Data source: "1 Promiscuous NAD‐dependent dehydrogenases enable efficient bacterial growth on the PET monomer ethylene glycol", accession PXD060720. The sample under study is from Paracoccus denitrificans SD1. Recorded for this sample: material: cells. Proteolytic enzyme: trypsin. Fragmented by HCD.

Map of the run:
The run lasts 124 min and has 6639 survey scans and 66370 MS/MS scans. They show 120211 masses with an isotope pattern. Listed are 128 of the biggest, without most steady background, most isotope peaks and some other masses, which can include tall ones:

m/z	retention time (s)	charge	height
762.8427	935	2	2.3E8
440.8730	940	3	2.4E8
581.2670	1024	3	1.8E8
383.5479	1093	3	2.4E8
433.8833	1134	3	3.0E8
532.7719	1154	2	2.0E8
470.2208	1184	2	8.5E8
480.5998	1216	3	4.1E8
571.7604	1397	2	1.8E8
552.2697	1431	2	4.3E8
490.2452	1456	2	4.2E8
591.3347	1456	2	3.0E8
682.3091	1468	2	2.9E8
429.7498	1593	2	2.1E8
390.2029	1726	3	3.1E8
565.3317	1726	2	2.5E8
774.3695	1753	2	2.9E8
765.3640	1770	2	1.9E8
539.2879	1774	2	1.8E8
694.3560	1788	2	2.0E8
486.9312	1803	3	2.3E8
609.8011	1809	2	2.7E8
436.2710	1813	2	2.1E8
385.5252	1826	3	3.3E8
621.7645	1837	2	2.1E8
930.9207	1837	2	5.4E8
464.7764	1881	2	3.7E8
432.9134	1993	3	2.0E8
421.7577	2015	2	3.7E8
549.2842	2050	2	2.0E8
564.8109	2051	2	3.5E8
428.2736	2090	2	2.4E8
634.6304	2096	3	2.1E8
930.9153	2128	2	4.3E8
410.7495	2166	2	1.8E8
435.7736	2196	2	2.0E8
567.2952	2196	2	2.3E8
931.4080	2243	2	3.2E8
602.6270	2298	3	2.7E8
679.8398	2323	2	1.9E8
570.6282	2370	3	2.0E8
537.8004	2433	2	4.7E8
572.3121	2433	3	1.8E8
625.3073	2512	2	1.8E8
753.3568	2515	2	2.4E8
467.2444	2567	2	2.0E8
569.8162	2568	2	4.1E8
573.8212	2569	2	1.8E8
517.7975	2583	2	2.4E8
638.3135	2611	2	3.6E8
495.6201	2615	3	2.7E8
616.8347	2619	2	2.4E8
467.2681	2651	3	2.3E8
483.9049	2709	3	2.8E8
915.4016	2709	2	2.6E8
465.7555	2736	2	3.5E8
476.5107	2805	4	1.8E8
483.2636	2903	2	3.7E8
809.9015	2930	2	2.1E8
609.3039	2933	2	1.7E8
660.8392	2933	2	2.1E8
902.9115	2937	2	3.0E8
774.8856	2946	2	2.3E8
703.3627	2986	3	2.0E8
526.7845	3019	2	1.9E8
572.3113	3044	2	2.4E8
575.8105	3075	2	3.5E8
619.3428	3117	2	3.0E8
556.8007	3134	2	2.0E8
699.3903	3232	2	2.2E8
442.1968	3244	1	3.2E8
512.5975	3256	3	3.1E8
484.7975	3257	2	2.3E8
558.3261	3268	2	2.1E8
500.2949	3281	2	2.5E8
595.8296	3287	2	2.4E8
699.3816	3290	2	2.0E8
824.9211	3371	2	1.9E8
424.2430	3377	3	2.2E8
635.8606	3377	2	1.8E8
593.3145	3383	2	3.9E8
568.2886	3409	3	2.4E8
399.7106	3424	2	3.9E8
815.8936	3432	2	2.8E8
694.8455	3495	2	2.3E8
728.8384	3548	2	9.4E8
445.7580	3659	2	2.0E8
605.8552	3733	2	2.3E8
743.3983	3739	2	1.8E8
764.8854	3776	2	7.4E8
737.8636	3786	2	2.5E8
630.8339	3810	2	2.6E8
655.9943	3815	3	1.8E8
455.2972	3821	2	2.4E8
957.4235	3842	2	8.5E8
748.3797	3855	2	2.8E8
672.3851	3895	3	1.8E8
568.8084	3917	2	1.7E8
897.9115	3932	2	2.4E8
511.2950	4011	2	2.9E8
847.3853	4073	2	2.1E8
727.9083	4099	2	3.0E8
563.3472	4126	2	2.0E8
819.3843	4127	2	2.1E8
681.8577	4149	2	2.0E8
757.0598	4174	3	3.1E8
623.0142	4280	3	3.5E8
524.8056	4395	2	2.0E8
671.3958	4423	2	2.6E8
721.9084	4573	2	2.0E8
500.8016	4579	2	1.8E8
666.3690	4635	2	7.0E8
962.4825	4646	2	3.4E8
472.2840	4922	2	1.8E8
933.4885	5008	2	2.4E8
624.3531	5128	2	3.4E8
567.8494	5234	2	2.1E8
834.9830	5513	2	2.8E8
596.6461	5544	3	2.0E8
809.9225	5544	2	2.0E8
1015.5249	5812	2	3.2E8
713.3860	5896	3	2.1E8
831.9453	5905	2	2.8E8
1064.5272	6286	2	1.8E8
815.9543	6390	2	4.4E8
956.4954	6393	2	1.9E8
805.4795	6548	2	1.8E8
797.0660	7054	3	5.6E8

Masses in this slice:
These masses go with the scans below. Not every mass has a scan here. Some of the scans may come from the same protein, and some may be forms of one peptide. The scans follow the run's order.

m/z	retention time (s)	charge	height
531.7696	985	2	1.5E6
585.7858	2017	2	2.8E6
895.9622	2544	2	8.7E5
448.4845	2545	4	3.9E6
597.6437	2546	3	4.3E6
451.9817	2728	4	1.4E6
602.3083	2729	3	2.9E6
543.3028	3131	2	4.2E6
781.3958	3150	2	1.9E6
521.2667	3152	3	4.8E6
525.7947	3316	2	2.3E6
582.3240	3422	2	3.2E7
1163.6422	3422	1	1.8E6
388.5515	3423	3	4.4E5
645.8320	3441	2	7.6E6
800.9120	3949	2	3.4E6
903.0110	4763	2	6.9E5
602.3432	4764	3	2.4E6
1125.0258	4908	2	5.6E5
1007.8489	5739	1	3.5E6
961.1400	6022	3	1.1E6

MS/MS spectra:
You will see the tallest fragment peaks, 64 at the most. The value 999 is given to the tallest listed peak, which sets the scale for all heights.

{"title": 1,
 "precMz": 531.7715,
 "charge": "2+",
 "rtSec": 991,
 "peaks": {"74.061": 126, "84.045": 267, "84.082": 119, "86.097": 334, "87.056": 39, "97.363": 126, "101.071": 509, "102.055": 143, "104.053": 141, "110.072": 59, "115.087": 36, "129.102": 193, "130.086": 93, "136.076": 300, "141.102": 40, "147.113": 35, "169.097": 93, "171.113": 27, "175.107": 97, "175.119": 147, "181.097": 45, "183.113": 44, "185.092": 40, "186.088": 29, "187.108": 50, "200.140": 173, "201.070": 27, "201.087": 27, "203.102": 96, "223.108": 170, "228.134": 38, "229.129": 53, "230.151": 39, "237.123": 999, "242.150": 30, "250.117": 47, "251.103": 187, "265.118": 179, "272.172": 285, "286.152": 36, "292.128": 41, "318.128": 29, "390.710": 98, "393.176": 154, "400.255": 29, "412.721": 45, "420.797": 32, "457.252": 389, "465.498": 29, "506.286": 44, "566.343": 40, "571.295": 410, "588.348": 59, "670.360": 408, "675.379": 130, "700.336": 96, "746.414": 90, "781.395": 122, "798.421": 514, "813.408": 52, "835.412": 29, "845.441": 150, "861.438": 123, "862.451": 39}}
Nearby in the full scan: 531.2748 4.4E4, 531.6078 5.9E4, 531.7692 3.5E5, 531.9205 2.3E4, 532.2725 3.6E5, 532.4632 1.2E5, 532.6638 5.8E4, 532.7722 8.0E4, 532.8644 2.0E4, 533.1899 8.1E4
Assigned peaks: y1 (175.12), y4 (457.25), y4++ (229.13), y5 (571.30), y5++ (286.15), y6 (670.36), y7 (798.42), b2 (265.12), b3 (393.18), y7-NH3 (781.40), a1 (74.06), a2 (237.12), int. PA-CO (141.10), int. PA (169.10), int. AN (186.09), int. QV-CO (200.14), int. QV (228.13), int. YQ (292.13), Q-NH3 immonium (84.05), N immonium (87.06), Q immonium (101.07), Y immonium (136.08)
Best hit: TYQVNPANR
ID confidence: secure
Protein: Delta-aminolevulinic acid dehydratase (Pden_3809, A1B8N1)

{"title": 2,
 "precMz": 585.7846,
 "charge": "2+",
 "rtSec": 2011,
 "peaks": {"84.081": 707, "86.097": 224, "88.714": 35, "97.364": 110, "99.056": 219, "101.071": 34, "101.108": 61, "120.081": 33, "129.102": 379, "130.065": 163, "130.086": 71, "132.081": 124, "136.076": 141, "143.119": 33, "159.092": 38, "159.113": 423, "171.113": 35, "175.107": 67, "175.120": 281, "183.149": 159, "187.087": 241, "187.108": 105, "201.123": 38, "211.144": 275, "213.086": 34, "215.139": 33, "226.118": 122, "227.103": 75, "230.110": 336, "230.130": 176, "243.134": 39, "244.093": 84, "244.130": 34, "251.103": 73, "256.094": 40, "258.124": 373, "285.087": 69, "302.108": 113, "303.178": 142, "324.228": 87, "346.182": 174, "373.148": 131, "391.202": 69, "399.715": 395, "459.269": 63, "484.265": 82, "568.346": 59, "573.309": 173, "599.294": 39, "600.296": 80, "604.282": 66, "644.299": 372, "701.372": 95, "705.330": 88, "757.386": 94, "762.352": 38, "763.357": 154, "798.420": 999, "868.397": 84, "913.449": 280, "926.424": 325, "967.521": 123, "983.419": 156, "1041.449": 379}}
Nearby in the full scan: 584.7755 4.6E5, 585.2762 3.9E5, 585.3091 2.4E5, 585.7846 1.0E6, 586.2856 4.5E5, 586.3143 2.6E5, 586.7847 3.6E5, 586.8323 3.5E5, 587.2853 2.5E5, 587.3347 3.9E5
Assigned peaks: y1 (175.12), y3 (346.18), y4 (459.27), y5 (573.31), y6 (701.37), y7 (798.42), y7++ (399.72), y8 (913.45), b2 (258.12), b3 (373.15), y7-NH3++ (391.20), a2 (230.13), L/I immonium (86.10), Q immonium (101.07), W immonium (159.09)
Best hit: AWDPQNIGNR
ID confidence: secure
Protein: Delta-aminolevulinic acid dehydratase (Pden_3809, A1B8N1)

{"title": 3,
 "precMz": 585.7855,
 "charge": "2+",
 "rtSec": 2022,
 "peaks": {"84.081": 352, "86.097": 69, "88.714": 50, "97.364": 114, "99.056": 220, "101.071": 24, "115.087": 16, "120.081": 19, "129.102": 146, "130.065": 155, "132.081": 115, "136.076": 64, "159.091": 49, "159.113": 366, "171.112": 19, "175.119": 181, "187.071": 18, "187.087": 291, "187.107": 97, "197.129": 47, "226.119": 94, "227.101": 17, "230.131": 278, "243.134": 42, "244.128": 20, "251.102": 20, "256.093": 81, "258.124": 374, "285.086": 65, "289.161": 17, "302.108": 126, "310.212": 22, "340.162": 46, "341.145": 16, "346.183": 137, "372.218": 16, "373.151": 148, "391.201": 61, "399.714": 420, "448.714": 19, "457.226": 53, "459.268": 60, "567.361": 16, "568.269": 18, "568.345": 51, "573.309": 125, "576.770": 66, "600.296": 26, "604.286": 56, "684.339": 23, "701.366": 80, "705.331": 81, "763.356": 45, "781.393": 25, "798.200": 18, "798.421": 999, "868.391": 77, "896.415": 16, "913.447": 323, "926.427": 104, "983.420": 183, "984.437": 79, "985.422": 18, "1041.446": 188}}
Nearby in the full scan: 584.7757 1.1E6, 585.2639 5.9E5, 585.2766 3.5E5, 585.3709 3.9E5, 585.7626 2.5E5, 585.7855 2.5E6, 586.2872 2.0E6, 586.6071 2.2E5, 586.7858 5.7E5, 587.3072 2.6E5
Same precursor as scan 2 and at about the same time. Shared peaks include scan 2's y1, y3, y4, y5, y6, y7, y7++ and y8.
Assigned peaks: y1 (175.12), y2 (289.16), y3 (346.18), y4 (459.27), y5 (573.31), y6 (701.37), y7 (798.42), y7++ (399.71), y8 (913.45), y8++ (457.23), b2 (258.12), b3 (373.15), y6-NH3 (684.34), y7-NH3 (781.39), y7-NH3++ (391.20), y8-NH3 (896.42), y8-NH3++ (448.71), a2 (230.13), int. IG (171.11), int. PQ (226.12), int. PQN (340.16), int. DPQ (341.15), L/I immonium (86.10), Q immonium (101.07), W immonium (159.09)
Best hit: AWDPQNIGNR
ID confidence: secure
Protein: Delta-aminolevulinic acid dehydratase (Pden_3809, A1B8N1)

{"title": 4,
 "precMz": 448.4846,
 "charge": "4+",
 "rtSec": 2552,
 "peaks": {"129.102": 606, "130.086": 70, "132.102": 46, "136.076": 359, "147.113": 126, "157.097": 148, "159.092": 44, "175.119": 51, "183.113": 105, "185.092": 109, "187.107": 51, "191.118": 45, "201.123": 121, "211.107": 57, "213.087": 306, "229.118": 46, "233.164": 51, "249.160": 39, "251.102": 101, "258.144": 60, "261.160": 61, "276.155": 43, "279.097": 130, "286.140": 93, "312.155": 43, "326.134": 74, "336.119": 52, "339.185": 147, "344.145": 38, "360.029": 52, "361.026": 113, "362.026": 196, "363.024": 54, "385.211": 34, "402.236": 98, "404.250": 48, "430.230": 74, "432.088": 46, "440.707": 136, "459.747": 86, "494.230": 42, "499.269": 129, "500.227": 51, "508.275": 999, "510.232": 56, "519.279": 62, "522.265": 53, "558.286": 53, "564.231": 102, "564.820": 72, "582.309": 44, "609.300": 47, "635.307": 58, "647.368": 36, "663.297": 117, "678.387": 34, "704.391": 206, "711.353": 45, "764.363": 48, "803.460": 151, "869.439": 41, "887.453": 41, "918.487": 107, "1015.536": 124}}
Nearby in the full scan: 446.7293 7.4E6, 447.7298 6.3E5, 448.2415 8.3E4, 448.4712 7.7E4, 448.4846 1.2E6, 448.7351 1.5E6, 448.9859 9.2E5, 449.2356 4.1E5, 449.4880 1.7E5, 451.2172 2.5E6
Assigned peaks: y1 (147.11), y2 (276.16), y3 (404.25), y4 (519.28), y5 (647.37), y6 (704.39), y7 (803.46), y7++ (402.24), y8 (918.49), y8++ (459.75), y9 (1015.54), y9++ (508.28), y9+++ (339.19), y10++ (564.82), b2 (157.10), b3 (286.14), b4 (385.21), b6 (663.30), y1-NH3 (130.09), y9-H2O++ (499.27), a2 (129.10), a3 (258.14), int. PD-CO (185.09), int. VE-CO (201.12), int. VE-H2O (211.11), int. PD (213.09), int. VE (229.12), int. DY-CO (251.10), int. DY (279.10), int. PDV (312.16), int. EVD-H2O (326.13), int. EVD (344.15), Y immonium (136.08)
Best hit: GVEVDYLPDVGKDKEK
ID confidence: secure
Protein: D-3-phosphoglycerate dehydrogenase (Pden_0814, A1B082)

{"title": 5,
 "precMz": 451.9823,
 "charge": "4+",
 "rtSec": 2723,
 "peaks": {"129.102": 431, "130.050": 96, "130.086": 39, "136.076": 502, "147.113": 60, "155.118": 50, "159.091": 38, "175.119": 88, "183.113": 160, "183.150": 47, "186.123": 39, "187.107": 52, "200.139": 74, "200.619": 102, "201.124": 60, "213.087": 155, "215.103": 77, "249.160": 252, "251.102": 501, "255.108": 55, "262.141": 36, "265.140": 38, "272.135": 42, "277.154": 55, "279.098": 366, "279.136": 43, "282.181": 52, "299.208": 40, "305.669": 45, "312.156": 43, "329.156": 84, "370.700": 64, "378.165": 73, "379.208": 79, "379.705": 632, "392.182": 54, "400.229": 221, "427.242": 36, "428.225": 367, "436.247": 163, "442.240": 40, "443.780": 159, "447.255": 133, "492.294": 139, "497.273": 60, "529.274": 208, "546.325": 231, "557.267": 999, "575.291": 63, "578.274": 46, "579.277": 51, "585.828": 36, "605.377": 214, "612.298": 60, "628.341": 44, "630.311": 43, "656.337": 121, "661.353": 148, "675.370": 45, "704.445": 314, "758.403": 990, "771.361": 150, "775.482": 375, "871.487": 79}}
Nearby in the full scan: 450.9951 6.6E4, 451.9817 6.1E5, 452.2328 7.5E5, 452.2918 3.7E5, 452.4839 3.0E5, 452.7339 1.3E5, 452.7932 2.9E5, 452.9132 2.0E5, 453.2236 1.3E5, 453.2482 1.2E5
Assigned peaks: y1 (147.11), y2 (262.14), y4 (447.26), y5 (546.33), y6 (661.35), y7 (758.40), y7++ (379.71), y8 (871.49), y8++ (436.25), y10++ (575.29), b2 (272.14), b3 (329.16), b4 (428.23), b5 (557.27), b5++ (279.14), b6 (656.34), b7 (771.36), y1-H2O (129.10), y1-NH3 (130.09), y3-NH3++ (187.11), y7-H2O++ (370.70), y8-H2O++ (427.24), b2-NH3 (255.11), a4 (400.23), a5 (529.27), a6 (628.34), int. GK (186.12), int. PD (213.09), int. VD (215.10), int. YL-CO (249.16), int. DY-CO (251.10), int. YL (277.15), int. DY (279.10), int. PDV (312.16), int. VDY (378.17), int. DYL (392.18), int. RGVE (442.24), int. PDVGK (497.27), int. PDVGKD (612.30), Y immonium (136.08)
Best hit: DRGVEVDYLPDVGKDK
ID confidence: secure
Protein: D-3-phosphoglycerate dehydrogenase (Pden_0814, A1B082)
Likely interfering peptide: KAVLLGFR, charge 2, m/z 452.29; its peaks: y1 (175.12), b2 (200.14), b3 (299.21), y3 (379.21), y4 (492.29), y5 (605.38), y6 (704.45), y7 (775.48)

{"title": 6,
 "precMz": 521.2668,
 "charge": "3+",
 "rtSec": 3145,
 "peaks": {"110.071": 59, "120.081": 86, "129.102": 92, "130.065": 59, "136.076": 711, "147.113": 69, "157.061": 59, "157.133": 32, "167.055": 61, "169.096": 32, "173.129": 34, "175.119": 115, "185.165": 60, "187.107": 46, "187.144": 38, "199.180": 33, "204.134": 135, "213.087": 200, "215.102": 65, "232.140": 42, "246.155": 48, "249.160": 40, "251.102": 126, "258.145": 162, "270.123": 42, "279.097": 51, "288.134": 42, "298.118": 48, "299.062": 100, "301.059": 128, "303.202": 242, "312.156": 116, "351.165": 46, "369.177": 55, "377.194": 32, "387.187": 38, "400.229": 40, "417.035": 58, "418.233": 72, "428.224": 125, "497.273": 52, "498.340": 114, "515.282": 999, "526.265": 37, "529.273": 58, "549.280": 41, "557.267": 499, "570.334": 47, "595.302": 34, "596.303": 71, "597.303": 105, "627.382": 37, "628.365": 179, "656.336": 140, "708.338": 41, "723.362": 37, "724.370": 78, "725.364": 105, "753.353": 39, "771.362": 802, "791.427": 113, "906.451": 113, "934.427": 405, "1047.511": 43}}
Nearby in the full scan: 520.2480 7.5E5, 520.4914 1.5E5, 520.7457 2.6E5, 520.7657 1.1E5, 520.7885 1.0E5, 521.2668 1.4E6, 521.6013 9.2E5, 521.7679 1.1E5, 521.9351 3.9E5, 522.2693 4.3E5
Compared with scan 5, the neutral mass is about 243.12 Da lighter. Recurring here: scan 5's b4, b5, b6, b7 and y1. Shifted by that mass, divided by the ion's charge: that scan's y4 to 204.13 (y2 here), y5 to 303.20 (y3 here), y6 to 418.23 (y4 here), y7 to 515.28 (y5 here), y7++ to 258.15 (y5++ here).
Assigned peaks: y1 (147.11), y2 (204.13), y3 (303.20), y4 (418.23), y5 (515.28), y5++ (258.15), y6 (628.37), y7 (791.43), y8 (906.45), b4 (428.22), b5 (557.27), b6 (656.34), b7 (771.36), b8 (934.43), b9 (1047.51), b13++ (708.34), y1-H2O (129.10), y2-NH3 (187.11), y5-H2O (497.27), b7-H2O (753.35), a4 (400.23), a5 (529.27), int. PD (213.09), int. VD (215.10), int. DY-CO (251.10), int. DY (279.10), int. PDV (312.16), int. PDVG (369.18), Y immonium (136.08)
Best hit: DRGVEVDYLPDVGK
ID confidence: secure
Protein: D-3-phosphoglycerate dehydrogenase (Pden_0814, A1B082)

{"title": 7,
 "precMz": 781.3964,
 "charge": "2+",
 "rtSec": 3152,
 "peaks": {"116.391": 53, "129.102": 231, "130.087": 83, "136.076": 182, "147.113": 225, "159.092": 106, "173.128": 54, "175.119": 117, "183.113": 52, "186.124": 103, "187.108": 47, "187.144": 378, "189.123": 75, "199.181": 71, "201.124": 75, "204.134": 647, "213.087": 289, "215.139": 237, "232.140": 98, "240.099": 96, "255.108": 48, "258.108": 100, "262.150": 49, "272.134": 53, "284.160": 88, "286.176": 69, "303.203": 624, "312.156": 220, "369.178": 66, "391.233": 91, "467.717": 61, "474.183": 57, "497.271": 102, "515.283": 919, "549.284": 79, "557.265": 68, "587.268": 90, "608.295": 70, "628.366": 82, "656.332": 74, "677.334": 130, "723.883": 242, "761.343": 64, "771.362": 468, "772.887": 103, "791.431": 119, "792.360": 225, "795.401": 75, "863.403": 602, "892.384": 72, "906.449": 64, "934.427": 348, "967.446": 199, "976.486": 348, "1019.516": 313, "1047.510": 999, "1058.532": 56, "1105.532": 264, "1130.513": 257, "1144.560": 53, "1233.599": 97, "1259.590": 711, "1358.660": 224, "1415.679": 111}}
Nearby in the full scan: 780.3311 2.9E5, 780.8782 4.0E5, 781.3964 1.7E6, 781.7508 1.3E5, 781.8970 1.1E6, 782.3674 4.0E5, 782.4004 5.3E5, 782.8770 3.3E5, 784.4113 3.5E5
The same neutral mass as scan 6, in a different charge state and at about the same time. Recurring here: scan 6's b9, y1, y2, y3, y5, y6, y7 and y8.
Assigned peaks: y1 (147.11), y2 (204.13), y3 (303.20), y5 (515.28), y6 (628.37), y7 (791.43), y8 (906.45), y13++ (723.88), b2 (272.13), b5 (557.27), b6 (656.33), b7 (771.36), b8 (934.43), b8++ (467.72), b9 (1047.51), b10 (1144.56), b11 (1259.59), b12 (1358.66), b13 (1415.68), y1-H2O (129.10), y1-NH3 (130.09), y2-H2O (186.12), y2-NH3 (187.11), y3-NH3 (286.18), y5-H2O (497.27), b2-NH3 (255.11), a9 (1019.52), prec-NH3++ (772.89), int. PD (213.09), int. PDV (312.16), int. PDVG (369.18), Y immonium (136.08)
Best hit: DRGVEVDYLPDVGK
ID confidence: secure
Protein: D-3-phosphoglycerate dehydrogenase (Pden_0814, A1B082)

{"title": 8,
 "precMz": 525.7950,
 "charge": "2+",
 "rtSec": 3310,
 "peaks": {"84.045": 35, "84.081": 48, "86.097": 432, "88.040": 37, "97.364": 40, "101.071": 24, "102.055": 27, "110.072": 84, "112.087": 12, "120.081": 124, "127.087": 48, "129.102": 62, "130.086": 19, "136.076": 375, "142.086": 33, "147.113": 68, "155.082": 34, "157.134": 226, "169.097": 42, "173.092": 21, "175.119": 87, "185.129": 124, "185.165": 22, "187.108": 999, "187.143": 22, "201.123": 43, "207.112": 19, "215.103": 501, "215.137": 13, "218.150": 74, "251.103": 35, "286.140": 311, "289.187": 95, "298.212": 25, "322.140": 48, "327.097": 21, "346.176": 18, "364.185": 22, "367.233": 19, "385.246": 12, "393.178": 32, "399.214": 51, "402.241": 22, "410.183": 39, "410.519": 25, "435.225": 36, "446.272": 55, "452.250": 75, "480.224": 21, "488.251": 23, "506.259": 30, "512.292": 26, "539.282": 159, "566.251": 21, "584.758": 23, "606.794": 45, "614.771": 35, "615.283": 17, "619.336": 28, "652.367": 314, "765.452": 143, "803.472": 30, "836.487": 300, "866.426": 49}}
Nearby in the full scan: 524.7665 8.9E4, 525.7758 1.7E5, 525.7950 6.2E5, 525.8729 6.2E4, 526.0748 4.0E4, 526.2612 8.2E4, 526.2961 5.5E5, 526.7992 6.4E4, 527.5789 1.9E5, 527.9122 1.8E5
Assigned peaks: y1 (147.11), y2 (218.15), y3 (289.19), y4 (452.25), y5 (539.28), y6 (652.37), y7 (765.45), y8 (836.49), b2 (215.10), b3 (286.14), y1-H2O (129.10), y1-NH3 (130.09), y2-NH3 (201.12), y4-NH3 (435.23), a1 (88.04), a2 (187.11), int. AI-CO (157.13), int. AI (185.13), int. SY (251.10), int. AIL (298.21), int. SYA (322.14), int. LSY-H2O (346.18), int. LSY (364.19), int. AILS (385.25), int. SYAA (393.18), K-NH3 immonium (84.08), L/I immonium (86.10), Y immonium (136.08)
Best hit: DVAILSYAAK
ID confidence: secure
Protein: Delta-aminolevulinic acid dehydratase (Pden_3809, A1B8N1)

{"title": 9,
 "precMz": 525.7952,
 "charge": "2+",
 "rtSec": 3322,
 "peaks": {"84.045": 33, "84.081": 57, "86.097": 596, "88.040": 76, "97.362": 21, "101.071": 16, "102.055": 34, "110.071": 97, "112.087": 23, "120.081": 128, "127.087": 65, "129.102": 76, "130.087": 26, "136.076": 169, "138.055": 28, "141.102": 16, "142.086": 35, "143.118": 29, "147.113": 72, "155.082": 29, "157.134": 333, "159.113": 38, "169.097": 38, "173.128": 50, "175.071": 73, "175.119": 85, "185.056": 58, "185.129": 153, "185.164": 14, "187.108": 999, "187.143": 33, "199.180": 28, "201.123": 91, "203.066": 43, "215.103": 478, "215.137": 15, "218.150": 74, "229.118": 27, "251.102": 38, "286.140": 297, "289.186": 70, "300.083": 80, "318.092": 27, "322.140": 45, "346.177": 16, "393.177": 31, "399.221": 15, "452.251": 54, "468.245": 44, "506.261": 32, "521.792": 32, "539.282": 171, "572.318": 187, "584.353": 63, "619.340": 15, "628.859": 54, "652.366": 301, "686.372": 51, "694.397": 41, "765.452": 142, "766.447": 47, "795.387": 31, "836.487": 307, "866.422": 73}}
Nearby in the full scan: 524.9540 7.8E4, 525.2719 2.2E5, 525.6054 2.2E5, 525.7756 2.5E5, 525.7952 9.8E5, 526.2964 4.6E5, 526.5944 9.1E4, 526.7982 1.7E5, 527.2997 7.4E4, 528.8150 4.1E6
Same precursor as scan 8 and at about the same time. Recurring here: that scan's y1, y2, y3, y4, y5, y6, y7 and y8.
Assigned peaks: y1 (147.11), y2 (218.15), y3 (289.19), y4 (452.25), y5 (539.28), y6 (652.37), y7 (765.45), y8 (836.49), b2 (215.10), b3 (286.14), b4 (399.22), y1-H2O (129.10), y1-NH3 (130.09), y2-NH3 (201.12), a1 (88.04), a2 (187.11), int. AI-CO (157.13), int. AI (185.13), int. SY (251.10), int. SYA (322.14), int. SYAA (393.18), K-NH3 immonium (84.08), L/I immonium (86.10), Y immonium (136.08)
Best hit: DVAILSYAAK
ID confidence: secure
Protein: Delta-aminolevulinic acid dehydratase (Pden_3809, A1B8N1)

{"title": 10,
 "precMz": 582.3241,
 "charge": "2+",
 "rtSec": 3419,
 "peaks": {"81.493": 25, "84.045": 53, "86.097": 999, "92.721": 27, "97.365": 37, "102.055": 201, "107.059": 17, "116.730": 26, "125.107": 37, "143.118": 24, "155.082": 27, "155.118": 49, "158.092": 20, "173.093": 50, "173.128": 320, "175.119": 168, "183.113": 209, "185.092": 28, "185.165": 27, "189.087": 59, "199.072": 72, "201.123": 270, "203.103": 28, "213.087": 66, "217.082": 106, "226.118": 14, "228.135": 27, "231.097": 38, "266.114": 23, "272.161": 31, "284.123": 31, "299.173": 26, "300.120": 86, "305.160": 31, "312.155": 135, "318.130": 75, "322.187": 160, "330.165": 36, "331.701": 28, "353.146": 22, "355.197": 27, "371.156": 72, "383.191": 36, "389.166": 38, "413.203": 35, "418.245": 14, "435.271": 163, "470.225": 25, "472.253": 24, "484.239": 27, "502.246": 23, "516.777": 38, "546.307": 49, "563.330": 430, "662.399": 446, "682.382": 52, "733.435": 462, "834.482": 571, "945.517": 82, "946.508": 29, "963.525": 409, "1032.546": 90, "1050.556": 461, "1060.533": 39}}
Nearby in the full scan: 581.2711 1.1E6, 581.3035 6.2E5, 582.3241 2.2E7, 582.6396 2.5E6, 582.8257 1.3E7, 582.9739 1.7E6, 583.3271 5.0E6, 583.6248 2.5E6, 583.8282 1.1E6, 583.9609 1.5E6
Assigned peaks: y1 (175.12), y2 (322.19), y3 (435.27), y4 (563.33), y5 (662.40), y5++ (331.70), y6 (733.44), y7 (834.48), y8 (963.53), y9 (1050.56), b2 (201.12), b3 (330.17), b5 (502.25), y1-NH3 (158.09), y2-NH3 (305.16), y3-NH3 (418.25), y4-NH3 (546.31), y8-H2O (945.52), y9-H2O (1032.55), y9-H2O++ (516.78), b2-H2O (183.11), b3-H2O (312.16), b4-H2O (413.20), b5-H2O (484.24), a2 (173.13), int. TA-H2O (155.08), int. TA (173.09), int. SE-CO (189.09), int. SE-H2O (199.07), int. ET-CO (203.10), int. ET-H2O (213.09), int. SE (217.08), int. VQ (228.14), int. ET (231.10), int. TAV (272.16), int. AVQ (299.17), int. SET-H2O (300.12), int. SET (318.13), int. SETA (389.17), E-H2O immonium (84.05), L/I immonium (86.10), E immonium (102.06)
Best hit: LSETAVQIFR
ID confidence: secure
Protein: D-3-phosphoglycerate dehydrogenase (Pden_0814, A1B082)

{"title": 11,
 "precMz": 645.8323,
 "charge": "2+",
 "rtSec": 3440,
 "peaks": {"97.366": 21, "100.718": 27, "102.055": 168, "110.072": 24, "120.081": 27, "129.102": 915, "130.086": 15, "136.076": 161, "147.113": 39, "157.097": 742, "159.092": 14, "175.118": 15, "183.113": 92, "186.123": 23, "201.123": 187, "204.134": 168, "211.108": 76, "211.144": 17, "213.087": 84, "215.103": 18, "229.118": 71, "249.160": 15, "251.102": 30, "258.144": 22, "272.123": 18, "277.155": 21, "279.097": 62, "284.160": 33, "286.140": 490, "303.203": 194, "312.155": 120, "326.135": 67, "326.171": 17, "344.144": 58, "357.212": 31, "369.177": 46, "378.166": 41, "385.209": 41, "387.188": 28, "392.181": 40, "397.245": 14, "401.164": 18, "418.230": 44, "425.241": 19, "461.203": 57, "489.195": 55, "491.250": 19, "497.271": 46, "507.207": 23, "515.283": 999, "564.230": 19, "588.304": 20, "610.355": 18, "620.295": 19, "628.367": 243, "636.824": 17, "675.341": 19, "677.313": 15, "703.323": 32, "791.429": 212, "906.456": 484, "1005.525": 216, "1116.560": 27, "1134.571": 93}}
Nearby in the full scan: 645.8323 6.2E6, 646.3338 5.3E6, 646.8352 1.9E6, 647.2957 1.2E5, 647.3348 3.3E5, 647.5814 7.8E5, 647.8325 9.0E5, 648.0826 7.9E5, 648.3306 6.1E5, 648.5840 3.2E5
Against scan 7, this peptide measures about 271.13 Da lighter. Recurring here: scan 7's y1, y2, y3, y5, y6, y7 and y8. Moved by the same mass: scan 7's b5 to 286.14 (b3 here), b6 to 385.21 (b4 here).
Assigned peaks: y1 (147.11), y2 (204.13), y3 (303.20), y4 (418.23), y5 (515.28), y6 (628.37), y7 (791.43), y8 (906.46), y9 (1005.53), y10 (1134.57), b2 (157.10), b3 (286.14), b4 (385.21), y1-NH3 (130.09), y2-H2O (186.12), y5-H2O (497.27), y6-H2O (610.36), y10-H2O (1116.56), a2 (129.10), a3 (258.14), a4 (357.21), prec-H2O++ (636.82), int. VE-CO (201.12), int. VE-H2O (211.11), int. LP (211.14), int. PD (213.09), int. VD (215.10), int. VE (229.12), int. YL-CO (249.16), int. DY-CO (251.10), int. DVG (272.12), int. YL (277.16), int. DY (279.10), int. PDV (312.16), int. EVD-H2O (326.14), int. LPD (326.17), int. EVD (344.14), int. PDVG (369.18), int. VDY (378.17), int. DYL (392.18), int. LPDV (425.24), int. VDYL (491.25), int. EVDY (507.21), E immonium (102.06), Y immonium (136.08)
Best hit: GVEVDYLPDVGK
ID confidence: secure
Protein: D-3-phosphoglycerate dehydrogenase (Pden_0814, A1B082)

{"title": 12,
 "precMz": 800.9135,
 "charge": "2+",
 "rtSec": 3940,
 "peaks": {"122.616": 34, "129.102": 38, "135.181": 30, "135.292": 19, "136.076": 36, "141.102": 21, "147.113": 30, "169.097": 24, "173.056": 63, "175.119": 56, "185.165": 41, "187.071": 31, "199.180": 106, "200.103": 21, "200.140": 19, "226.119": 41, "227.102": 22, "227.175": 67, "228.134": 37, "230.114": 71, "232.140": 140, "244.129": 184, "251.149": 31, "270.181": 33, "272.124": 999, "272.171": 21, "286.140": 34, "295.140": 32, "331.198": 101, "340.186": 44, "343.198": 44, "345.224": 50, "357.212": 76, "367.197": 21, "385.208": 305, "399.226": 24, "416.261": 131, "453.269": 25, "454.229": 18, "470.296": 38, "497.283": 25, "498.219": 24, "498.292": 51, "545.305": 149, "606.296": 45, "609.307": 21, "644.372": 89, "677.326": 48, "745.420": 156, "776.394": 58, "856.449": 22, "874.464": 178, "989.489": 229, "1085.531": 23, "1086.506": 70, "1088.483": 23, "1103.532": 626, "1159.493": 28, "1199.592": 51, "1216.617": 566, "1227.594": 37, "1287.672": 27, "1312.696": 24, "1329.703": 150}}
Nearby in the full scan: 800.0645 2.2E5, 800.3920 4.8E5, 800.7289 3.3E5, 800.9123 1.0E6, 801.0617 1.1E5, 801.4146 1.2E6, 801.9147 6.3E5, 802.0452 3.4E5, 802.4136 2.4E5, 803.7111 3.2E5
Assigned peaks: y1 (175.12), y2 (232.14), y3 (345.22), y4 (416.26), y5 (545.31), y6 (644.37), y7 (745.42), y8 (874.46), y9 (989.49), y10 (1103.53), y11 (1216.62), y12 (1329.70), b2 (173.06), b3 (272.12), b4 (385.21), b5 (498.29), y8-H2O (856.45), y10-H2O (1085.53), y10-NH3 (1086.51), y11-NH3 (1199.59), b4-H2O (367.20), a3 (244.13), a4 (357.21), a5 (470.30), int. IL-CO (199.18), int. LN-CO (200.14), int. IL (227.18), int. LN (228.13), int. GVI (270.18)
Best hit: DGVILNDETVEALGR
ID confidence: secure
Protein: Delta-aminolevulinic acid dehydratase (Pden_3809, A1B8N1)

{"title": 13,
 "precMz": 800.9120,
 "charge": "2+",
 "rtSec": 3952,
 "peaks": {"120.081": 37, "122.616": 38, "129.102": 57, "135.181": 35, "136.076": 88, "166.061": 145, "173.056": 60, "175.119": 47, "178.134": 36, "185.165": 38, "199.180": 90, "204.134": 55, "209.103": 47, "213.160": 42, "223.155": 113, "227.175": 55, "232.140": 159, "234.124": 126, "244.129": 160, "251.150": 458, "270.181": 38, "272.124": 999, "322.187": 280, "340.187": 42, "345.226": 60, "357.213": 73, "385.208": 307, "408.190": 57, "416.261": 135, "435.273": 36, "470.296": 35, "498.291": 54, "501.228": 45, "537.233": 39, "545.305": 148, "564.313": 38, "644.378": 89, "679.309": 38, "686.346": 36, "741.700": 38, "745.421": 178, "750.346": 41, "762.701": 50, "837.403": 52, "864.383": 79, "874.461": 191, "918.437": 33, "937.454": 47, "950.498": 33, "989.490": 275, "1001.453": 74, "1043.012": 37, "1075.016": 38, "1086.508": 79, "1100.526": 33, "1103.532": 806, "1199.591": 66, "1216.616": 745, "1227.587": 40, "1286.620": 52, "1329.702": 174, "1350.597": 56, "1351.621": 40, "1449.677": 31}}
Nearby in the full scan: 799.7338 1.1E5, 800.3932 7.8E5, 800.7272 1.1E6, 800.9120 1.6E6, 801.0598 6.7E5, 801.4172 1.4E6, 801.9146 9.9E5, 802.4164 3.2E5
Same precursor as scan 12 and at about the same time. The peaks in common include that scan's y5, y6, y7, y8, y9, y10, y11 and y12.
Assigned peaks: y1 (175.12), y2 (232.14), y3 (345.23), y4 (416.26), y5 (545.31), y6 (644.38), y7 (745.42), y8 (874.46), y9 (989.49), y10 (1103.53), y11 (1216.62), y12 (1329.70), b2 (173.06), b3 (272.12), b4 (385.21), b5 (498.29), y10-NH3 (1086.51), y11-NH3 (1199.59), a3 (244.13), a4 (357.21), a5 (470.30), int. VI-CO (185.17), int. IL-CO (199.18), int. VI (213.16), int. IL (227.18), int. GVI (270.18)
Best hit: DGVILNDETVEALGR
ID confidence: secure
Protein: Delta-aminolevulinic acid dehydratase (Pden_3809, A1B8N1)
Likely interfering peptide: LHALEGDTIVSYVHNAAAEGM(ox)GK, charge 3, m/z 800.39; its peaks: y2 (204.13), b2 (251.15), b3 (322.19), y4 (408.19), b4 (435.27), y5 (537.23), b5 (564.31), y7 (679.31), y8 (750.35), y9 (864.38), b9 (950.50), y10 (1001.45), y14 (1449.68)

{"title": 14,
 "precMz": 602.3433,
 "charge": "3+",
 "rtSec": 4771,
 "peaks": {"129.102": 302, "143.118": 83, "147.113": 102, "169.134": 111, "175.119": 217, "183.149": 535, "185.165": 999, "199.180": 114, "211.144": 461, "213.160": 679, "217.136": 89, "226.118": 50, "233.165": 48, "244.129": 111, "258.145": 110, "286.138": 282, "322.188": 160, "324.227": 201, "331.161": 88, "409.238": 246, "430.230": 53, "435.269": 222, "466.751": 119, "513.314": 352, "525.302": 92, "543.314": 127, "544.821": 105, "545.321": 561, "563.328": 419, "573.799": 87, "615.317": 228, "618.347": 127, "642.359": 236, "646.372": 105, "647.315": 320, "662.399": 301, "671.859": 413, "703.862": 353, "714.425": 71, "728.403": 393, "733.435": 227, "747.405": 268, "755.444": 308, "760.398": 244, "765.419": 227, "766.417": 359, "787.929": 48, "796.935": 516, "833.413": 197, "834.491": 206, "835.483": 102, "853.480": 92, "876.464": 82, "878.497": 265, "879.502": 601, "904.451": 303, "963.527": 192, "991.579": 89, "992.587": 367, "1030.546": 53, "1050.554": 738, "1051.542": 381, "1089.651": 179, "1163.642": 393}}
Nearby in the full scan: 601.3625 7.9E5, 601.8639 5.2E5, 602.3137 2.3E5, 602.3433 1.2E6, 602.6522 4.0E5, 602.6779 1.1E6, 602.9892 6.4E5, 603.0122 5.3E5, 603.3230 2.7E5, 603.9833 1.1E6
Compared with scan 10, the neutral mass is about 641.37 Da heavier. Shared peaks include scan 10's y2, y3, y4, y5, y6, y7, y8 and y9.
Assigned peaks: y1 (175.12), y2 (322.19), y3 (435.27), y4 (563.33), y5 (662.40), y6 (733.44), y7 (834.49), y8 (963.53), y9 (1050.55), y10 (1163.64), y11++ (646.37), y13++ (747.41), y14++ (796.94), y15++ (853.48), b2 (213.16), y4-H2O (545.32), y14-H2O++ (787.93), a2 (185.17), int. SDK (331.16), int. VSDK (430.23)
Best hit: VLVSDKLSETAVQIFR
ID confidence: secure
Protein: D-3-phosphoglycerate dehydrogenase (Pden_0814, A1B082)

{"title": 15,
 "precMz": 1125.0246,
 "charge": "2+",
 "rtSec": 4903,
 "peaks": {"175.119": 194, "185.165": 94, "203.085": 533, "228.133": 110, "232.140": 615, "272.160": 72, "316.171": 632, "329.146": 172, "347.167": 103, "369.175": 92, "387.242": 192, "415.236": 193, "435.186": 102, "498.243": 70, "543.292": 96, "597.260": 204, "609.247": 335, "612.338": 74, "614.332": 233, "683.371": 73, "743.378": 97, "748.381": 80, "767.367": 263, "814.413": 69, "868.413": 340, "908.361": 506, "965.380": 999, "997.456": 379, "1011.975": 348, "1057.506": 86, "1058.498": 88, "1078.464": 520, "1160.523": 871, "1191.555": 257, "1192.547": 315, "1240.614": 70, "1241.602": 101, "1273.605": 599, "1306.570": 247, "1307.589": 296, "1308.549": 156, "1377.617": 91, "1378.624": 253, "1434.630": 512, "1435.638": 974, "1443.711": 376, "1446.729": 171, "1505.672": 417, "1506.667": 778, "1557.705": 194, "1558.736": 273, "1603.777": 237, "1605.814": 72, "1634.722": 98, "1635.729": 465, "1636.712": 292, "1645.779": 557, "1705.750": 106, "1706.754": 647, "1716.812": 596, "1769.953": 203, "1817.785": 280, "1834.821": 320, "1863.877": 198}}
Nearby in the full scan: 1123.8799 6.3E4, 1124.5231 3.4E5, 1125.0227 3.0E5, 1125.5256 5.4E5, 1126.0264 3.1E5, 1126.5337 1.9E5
Assigned peaks: y1 (175.12), y2 (232.14), y3 (347.17), y5 (609.25), y8 (908.36), y9 (965.38), y10 (1078.46), y11 (1191.56), y12 (1306.57), y13 (1377.62), y14 (1434.63), y15 (1505.67), y16 (1634.72), y17 (1705.75), b2 (203.09), b3 (316.17), b4 (415.24), b5 (543.29), b6 (614.33), b7 (743.38), b8 (814.41), b11 (1057.51), a4 (387.24), int. QAE (329.15), y13 isotope (1378.62), y14 isotope (1435.64), y15 isotope (1506.67), y16 isotope (1635.73), y17 isotope (1706.75)
Best hit: MALVQAEAGADILGPSDMMDGR as its M+1 isotope
ID confidence: secure
Protein: Delta-aminolevulinic acid dehydratase (Pden_3809, A1B8N1)

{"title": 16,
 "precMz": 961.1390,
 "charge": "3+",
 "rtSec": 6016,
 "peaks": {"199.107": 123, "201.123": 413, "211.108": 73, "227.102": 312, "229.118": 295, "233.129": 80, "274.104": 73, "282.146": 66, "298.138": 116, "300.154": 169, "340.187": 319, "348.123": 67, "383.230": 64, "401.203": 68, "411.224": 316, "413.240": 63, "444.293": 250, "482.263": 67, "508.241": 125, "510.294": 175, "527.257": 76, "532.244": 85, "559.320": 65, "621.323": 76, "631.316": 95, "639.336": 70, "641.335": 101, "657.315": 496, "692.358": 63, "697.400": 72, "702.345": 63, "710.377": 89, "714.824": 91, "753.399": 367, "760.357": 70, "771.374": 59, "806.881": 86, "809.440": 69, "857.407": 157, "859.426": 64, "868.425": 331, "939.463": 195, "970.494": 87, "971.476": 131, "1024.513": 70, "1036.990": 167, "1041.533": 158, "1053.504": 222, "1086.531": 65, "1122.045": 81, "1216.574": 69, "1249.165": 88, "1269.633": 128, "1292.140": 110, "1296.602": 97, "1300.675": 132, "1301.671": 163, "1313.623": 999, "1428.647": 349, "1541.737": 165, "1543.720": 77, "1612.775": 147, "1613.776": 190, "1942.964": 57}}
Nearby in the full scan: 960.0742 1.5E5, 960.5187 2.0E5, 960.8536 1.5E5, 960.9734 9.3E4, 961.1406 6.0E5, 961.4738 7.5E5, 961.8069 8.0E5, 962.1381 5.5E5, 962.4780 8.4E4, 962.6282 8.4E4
Assigned peaks: y4 (444.29), y5 (559.32), y7 (753.40), y8 (868.43), y9 (939.46), y10 (1053.50), y10++ (527.26), y11 (1216.57), y12 (1313.62), y12++ (657.32), y13 (1428.65), y13++ (714.82), y14 (1541.74), y14++ (771.37), y15 (1612.78), y15++ (806.88), y18++ (971.48), y19++ (1036.99), y20++ (1086.53), y21++ (1122.05), b2 (229.12), b3 (300.15), b6 (639.34), b7 (710.38), b8 (809.44), b10 (1041.53), b12 (1269.63), b18 (1942.96), y12-NH3 (1296.60), b2-H2O (211.11), b3-H2O (282.15), b5-H2O (508.24), b6-H2O (621.32), b7-H2O (692.36), a2 (201.12), int. PE-CO (199.11), int. PE (227.10), int. APE (298.14), int. PEL (340.19), int. MTD (348.12), int. TDIA (401.20), int. APEL (411.22), int. ELAV (413.24), int. PELAV (510.29), int. PELAVM (641.34), y15 isotope (1613.78)
Best hit: EVAPELAVMTDIALDPYNAN(deam)GHDGLVR
ID confidence: secure
Protein: Delta-aminolevulinic acid dehydratase (Pden_3809, A1B8N1)

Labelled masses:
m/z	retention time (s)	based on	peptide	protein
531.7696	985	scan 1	TYQVNPANR	Delta-aminolevulinic acid dehydratase (A1B8N1)
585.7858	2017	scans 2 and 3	AWDPQNIGNR	Delta-aminolevulinic acid dehydratase (A1B8N1)
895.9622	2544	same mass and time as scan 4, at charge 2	GVEVDYLPDVGKDKEK	D-3-phosphoglycerate dehydrogenase (A1B082)
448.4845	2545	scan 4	GVEVDYLPDVGKDKEK	D-3-phosphoglycerate dehydrogenase (A1B082)
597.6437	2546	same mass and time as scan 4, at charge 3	GVEVDYLPDVGKDKEK	D-3-phosphoglycerate dehydrogenase (A1B082)
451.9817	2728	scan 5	DRGVEVDYLPDVGKDK	D-3-phosphoglycerate dehydrogenase (A1B082)
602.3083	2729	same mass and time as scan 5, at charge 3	DRGVEVDYLPDVGKDK	D-3-phosphoglycerate dehydrogenase (A1B082)
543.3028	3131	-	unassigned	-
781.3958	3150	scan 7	DRGVEVDYLPDVGK	D-3-phosphoglycerate dehydrogenase (A1B082)
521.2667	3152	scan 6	DRGVEVDYLPDVGK	D-3-phosphoglycerate dehydrogenase (A1B082)
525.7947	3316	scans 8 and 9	DVAILSYAAK	Delta-aminolevulinic acid dehydratase (A1B8N1)
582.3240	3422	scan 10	LSETAVQIFR	D-3-phosphoglycerate dehydrogenase (A1B082)
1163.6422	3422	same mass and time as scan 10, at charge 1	LSETAVQIFR	D-3-phosphoglycerate dehydrogenase (A1B082)
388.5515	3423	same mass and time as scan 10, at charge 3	LSETAVQIFR	D-3-phosphoglycerate dehydrogenase (A1B082)
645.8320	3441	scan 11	GVEVDYLPDVGK	D-3-phosphoglycerate dehydrogenase (A1B082)
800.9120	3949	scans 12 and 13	DGVILNDETVEALGR	Delta-aminolevulinic acid dehydratase (A1B8N1)
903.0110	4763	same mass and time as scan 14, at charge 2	VLVSDKLSETAVQIFR	D-3-phosphoglycerate dehydrogenase (A1B082)
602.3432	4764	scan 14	VLVSDKLSETAVQIFR	D-3-phosphoglycerate dehydrogenase (A1B082)
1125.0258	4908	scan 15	MALVQAEAGADILGPSDMMDGR as its M+1 isotope	Delta-aminolevulinic acid dehydratase (A1B8N1)
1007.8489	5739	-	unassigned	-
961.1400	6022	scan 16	EVAPELAVMTDIALDPYNAN(deam)GHDGLVR	Delta-aminolevulinic acid dehydratase (A1B8N1)

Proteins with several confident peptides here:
- Scans 1, 2, 3, 8, 9, 12, 13, 15 and 16: 6 peptides of Delta-aminolevulinic acid dehydratase (Pden_3809, A1B8N1). These scans cover residues 75-84, 91-154, 169-178 and 203-211 of its 306 residues.
- Scans 4, 5, 6, 7, 10, 11 and 14: 6 peptides of D-3-phosphoglycerate dehydrogenase (Pden_0814, A1B082). These scans cover residues 4-37 of its 529 residues.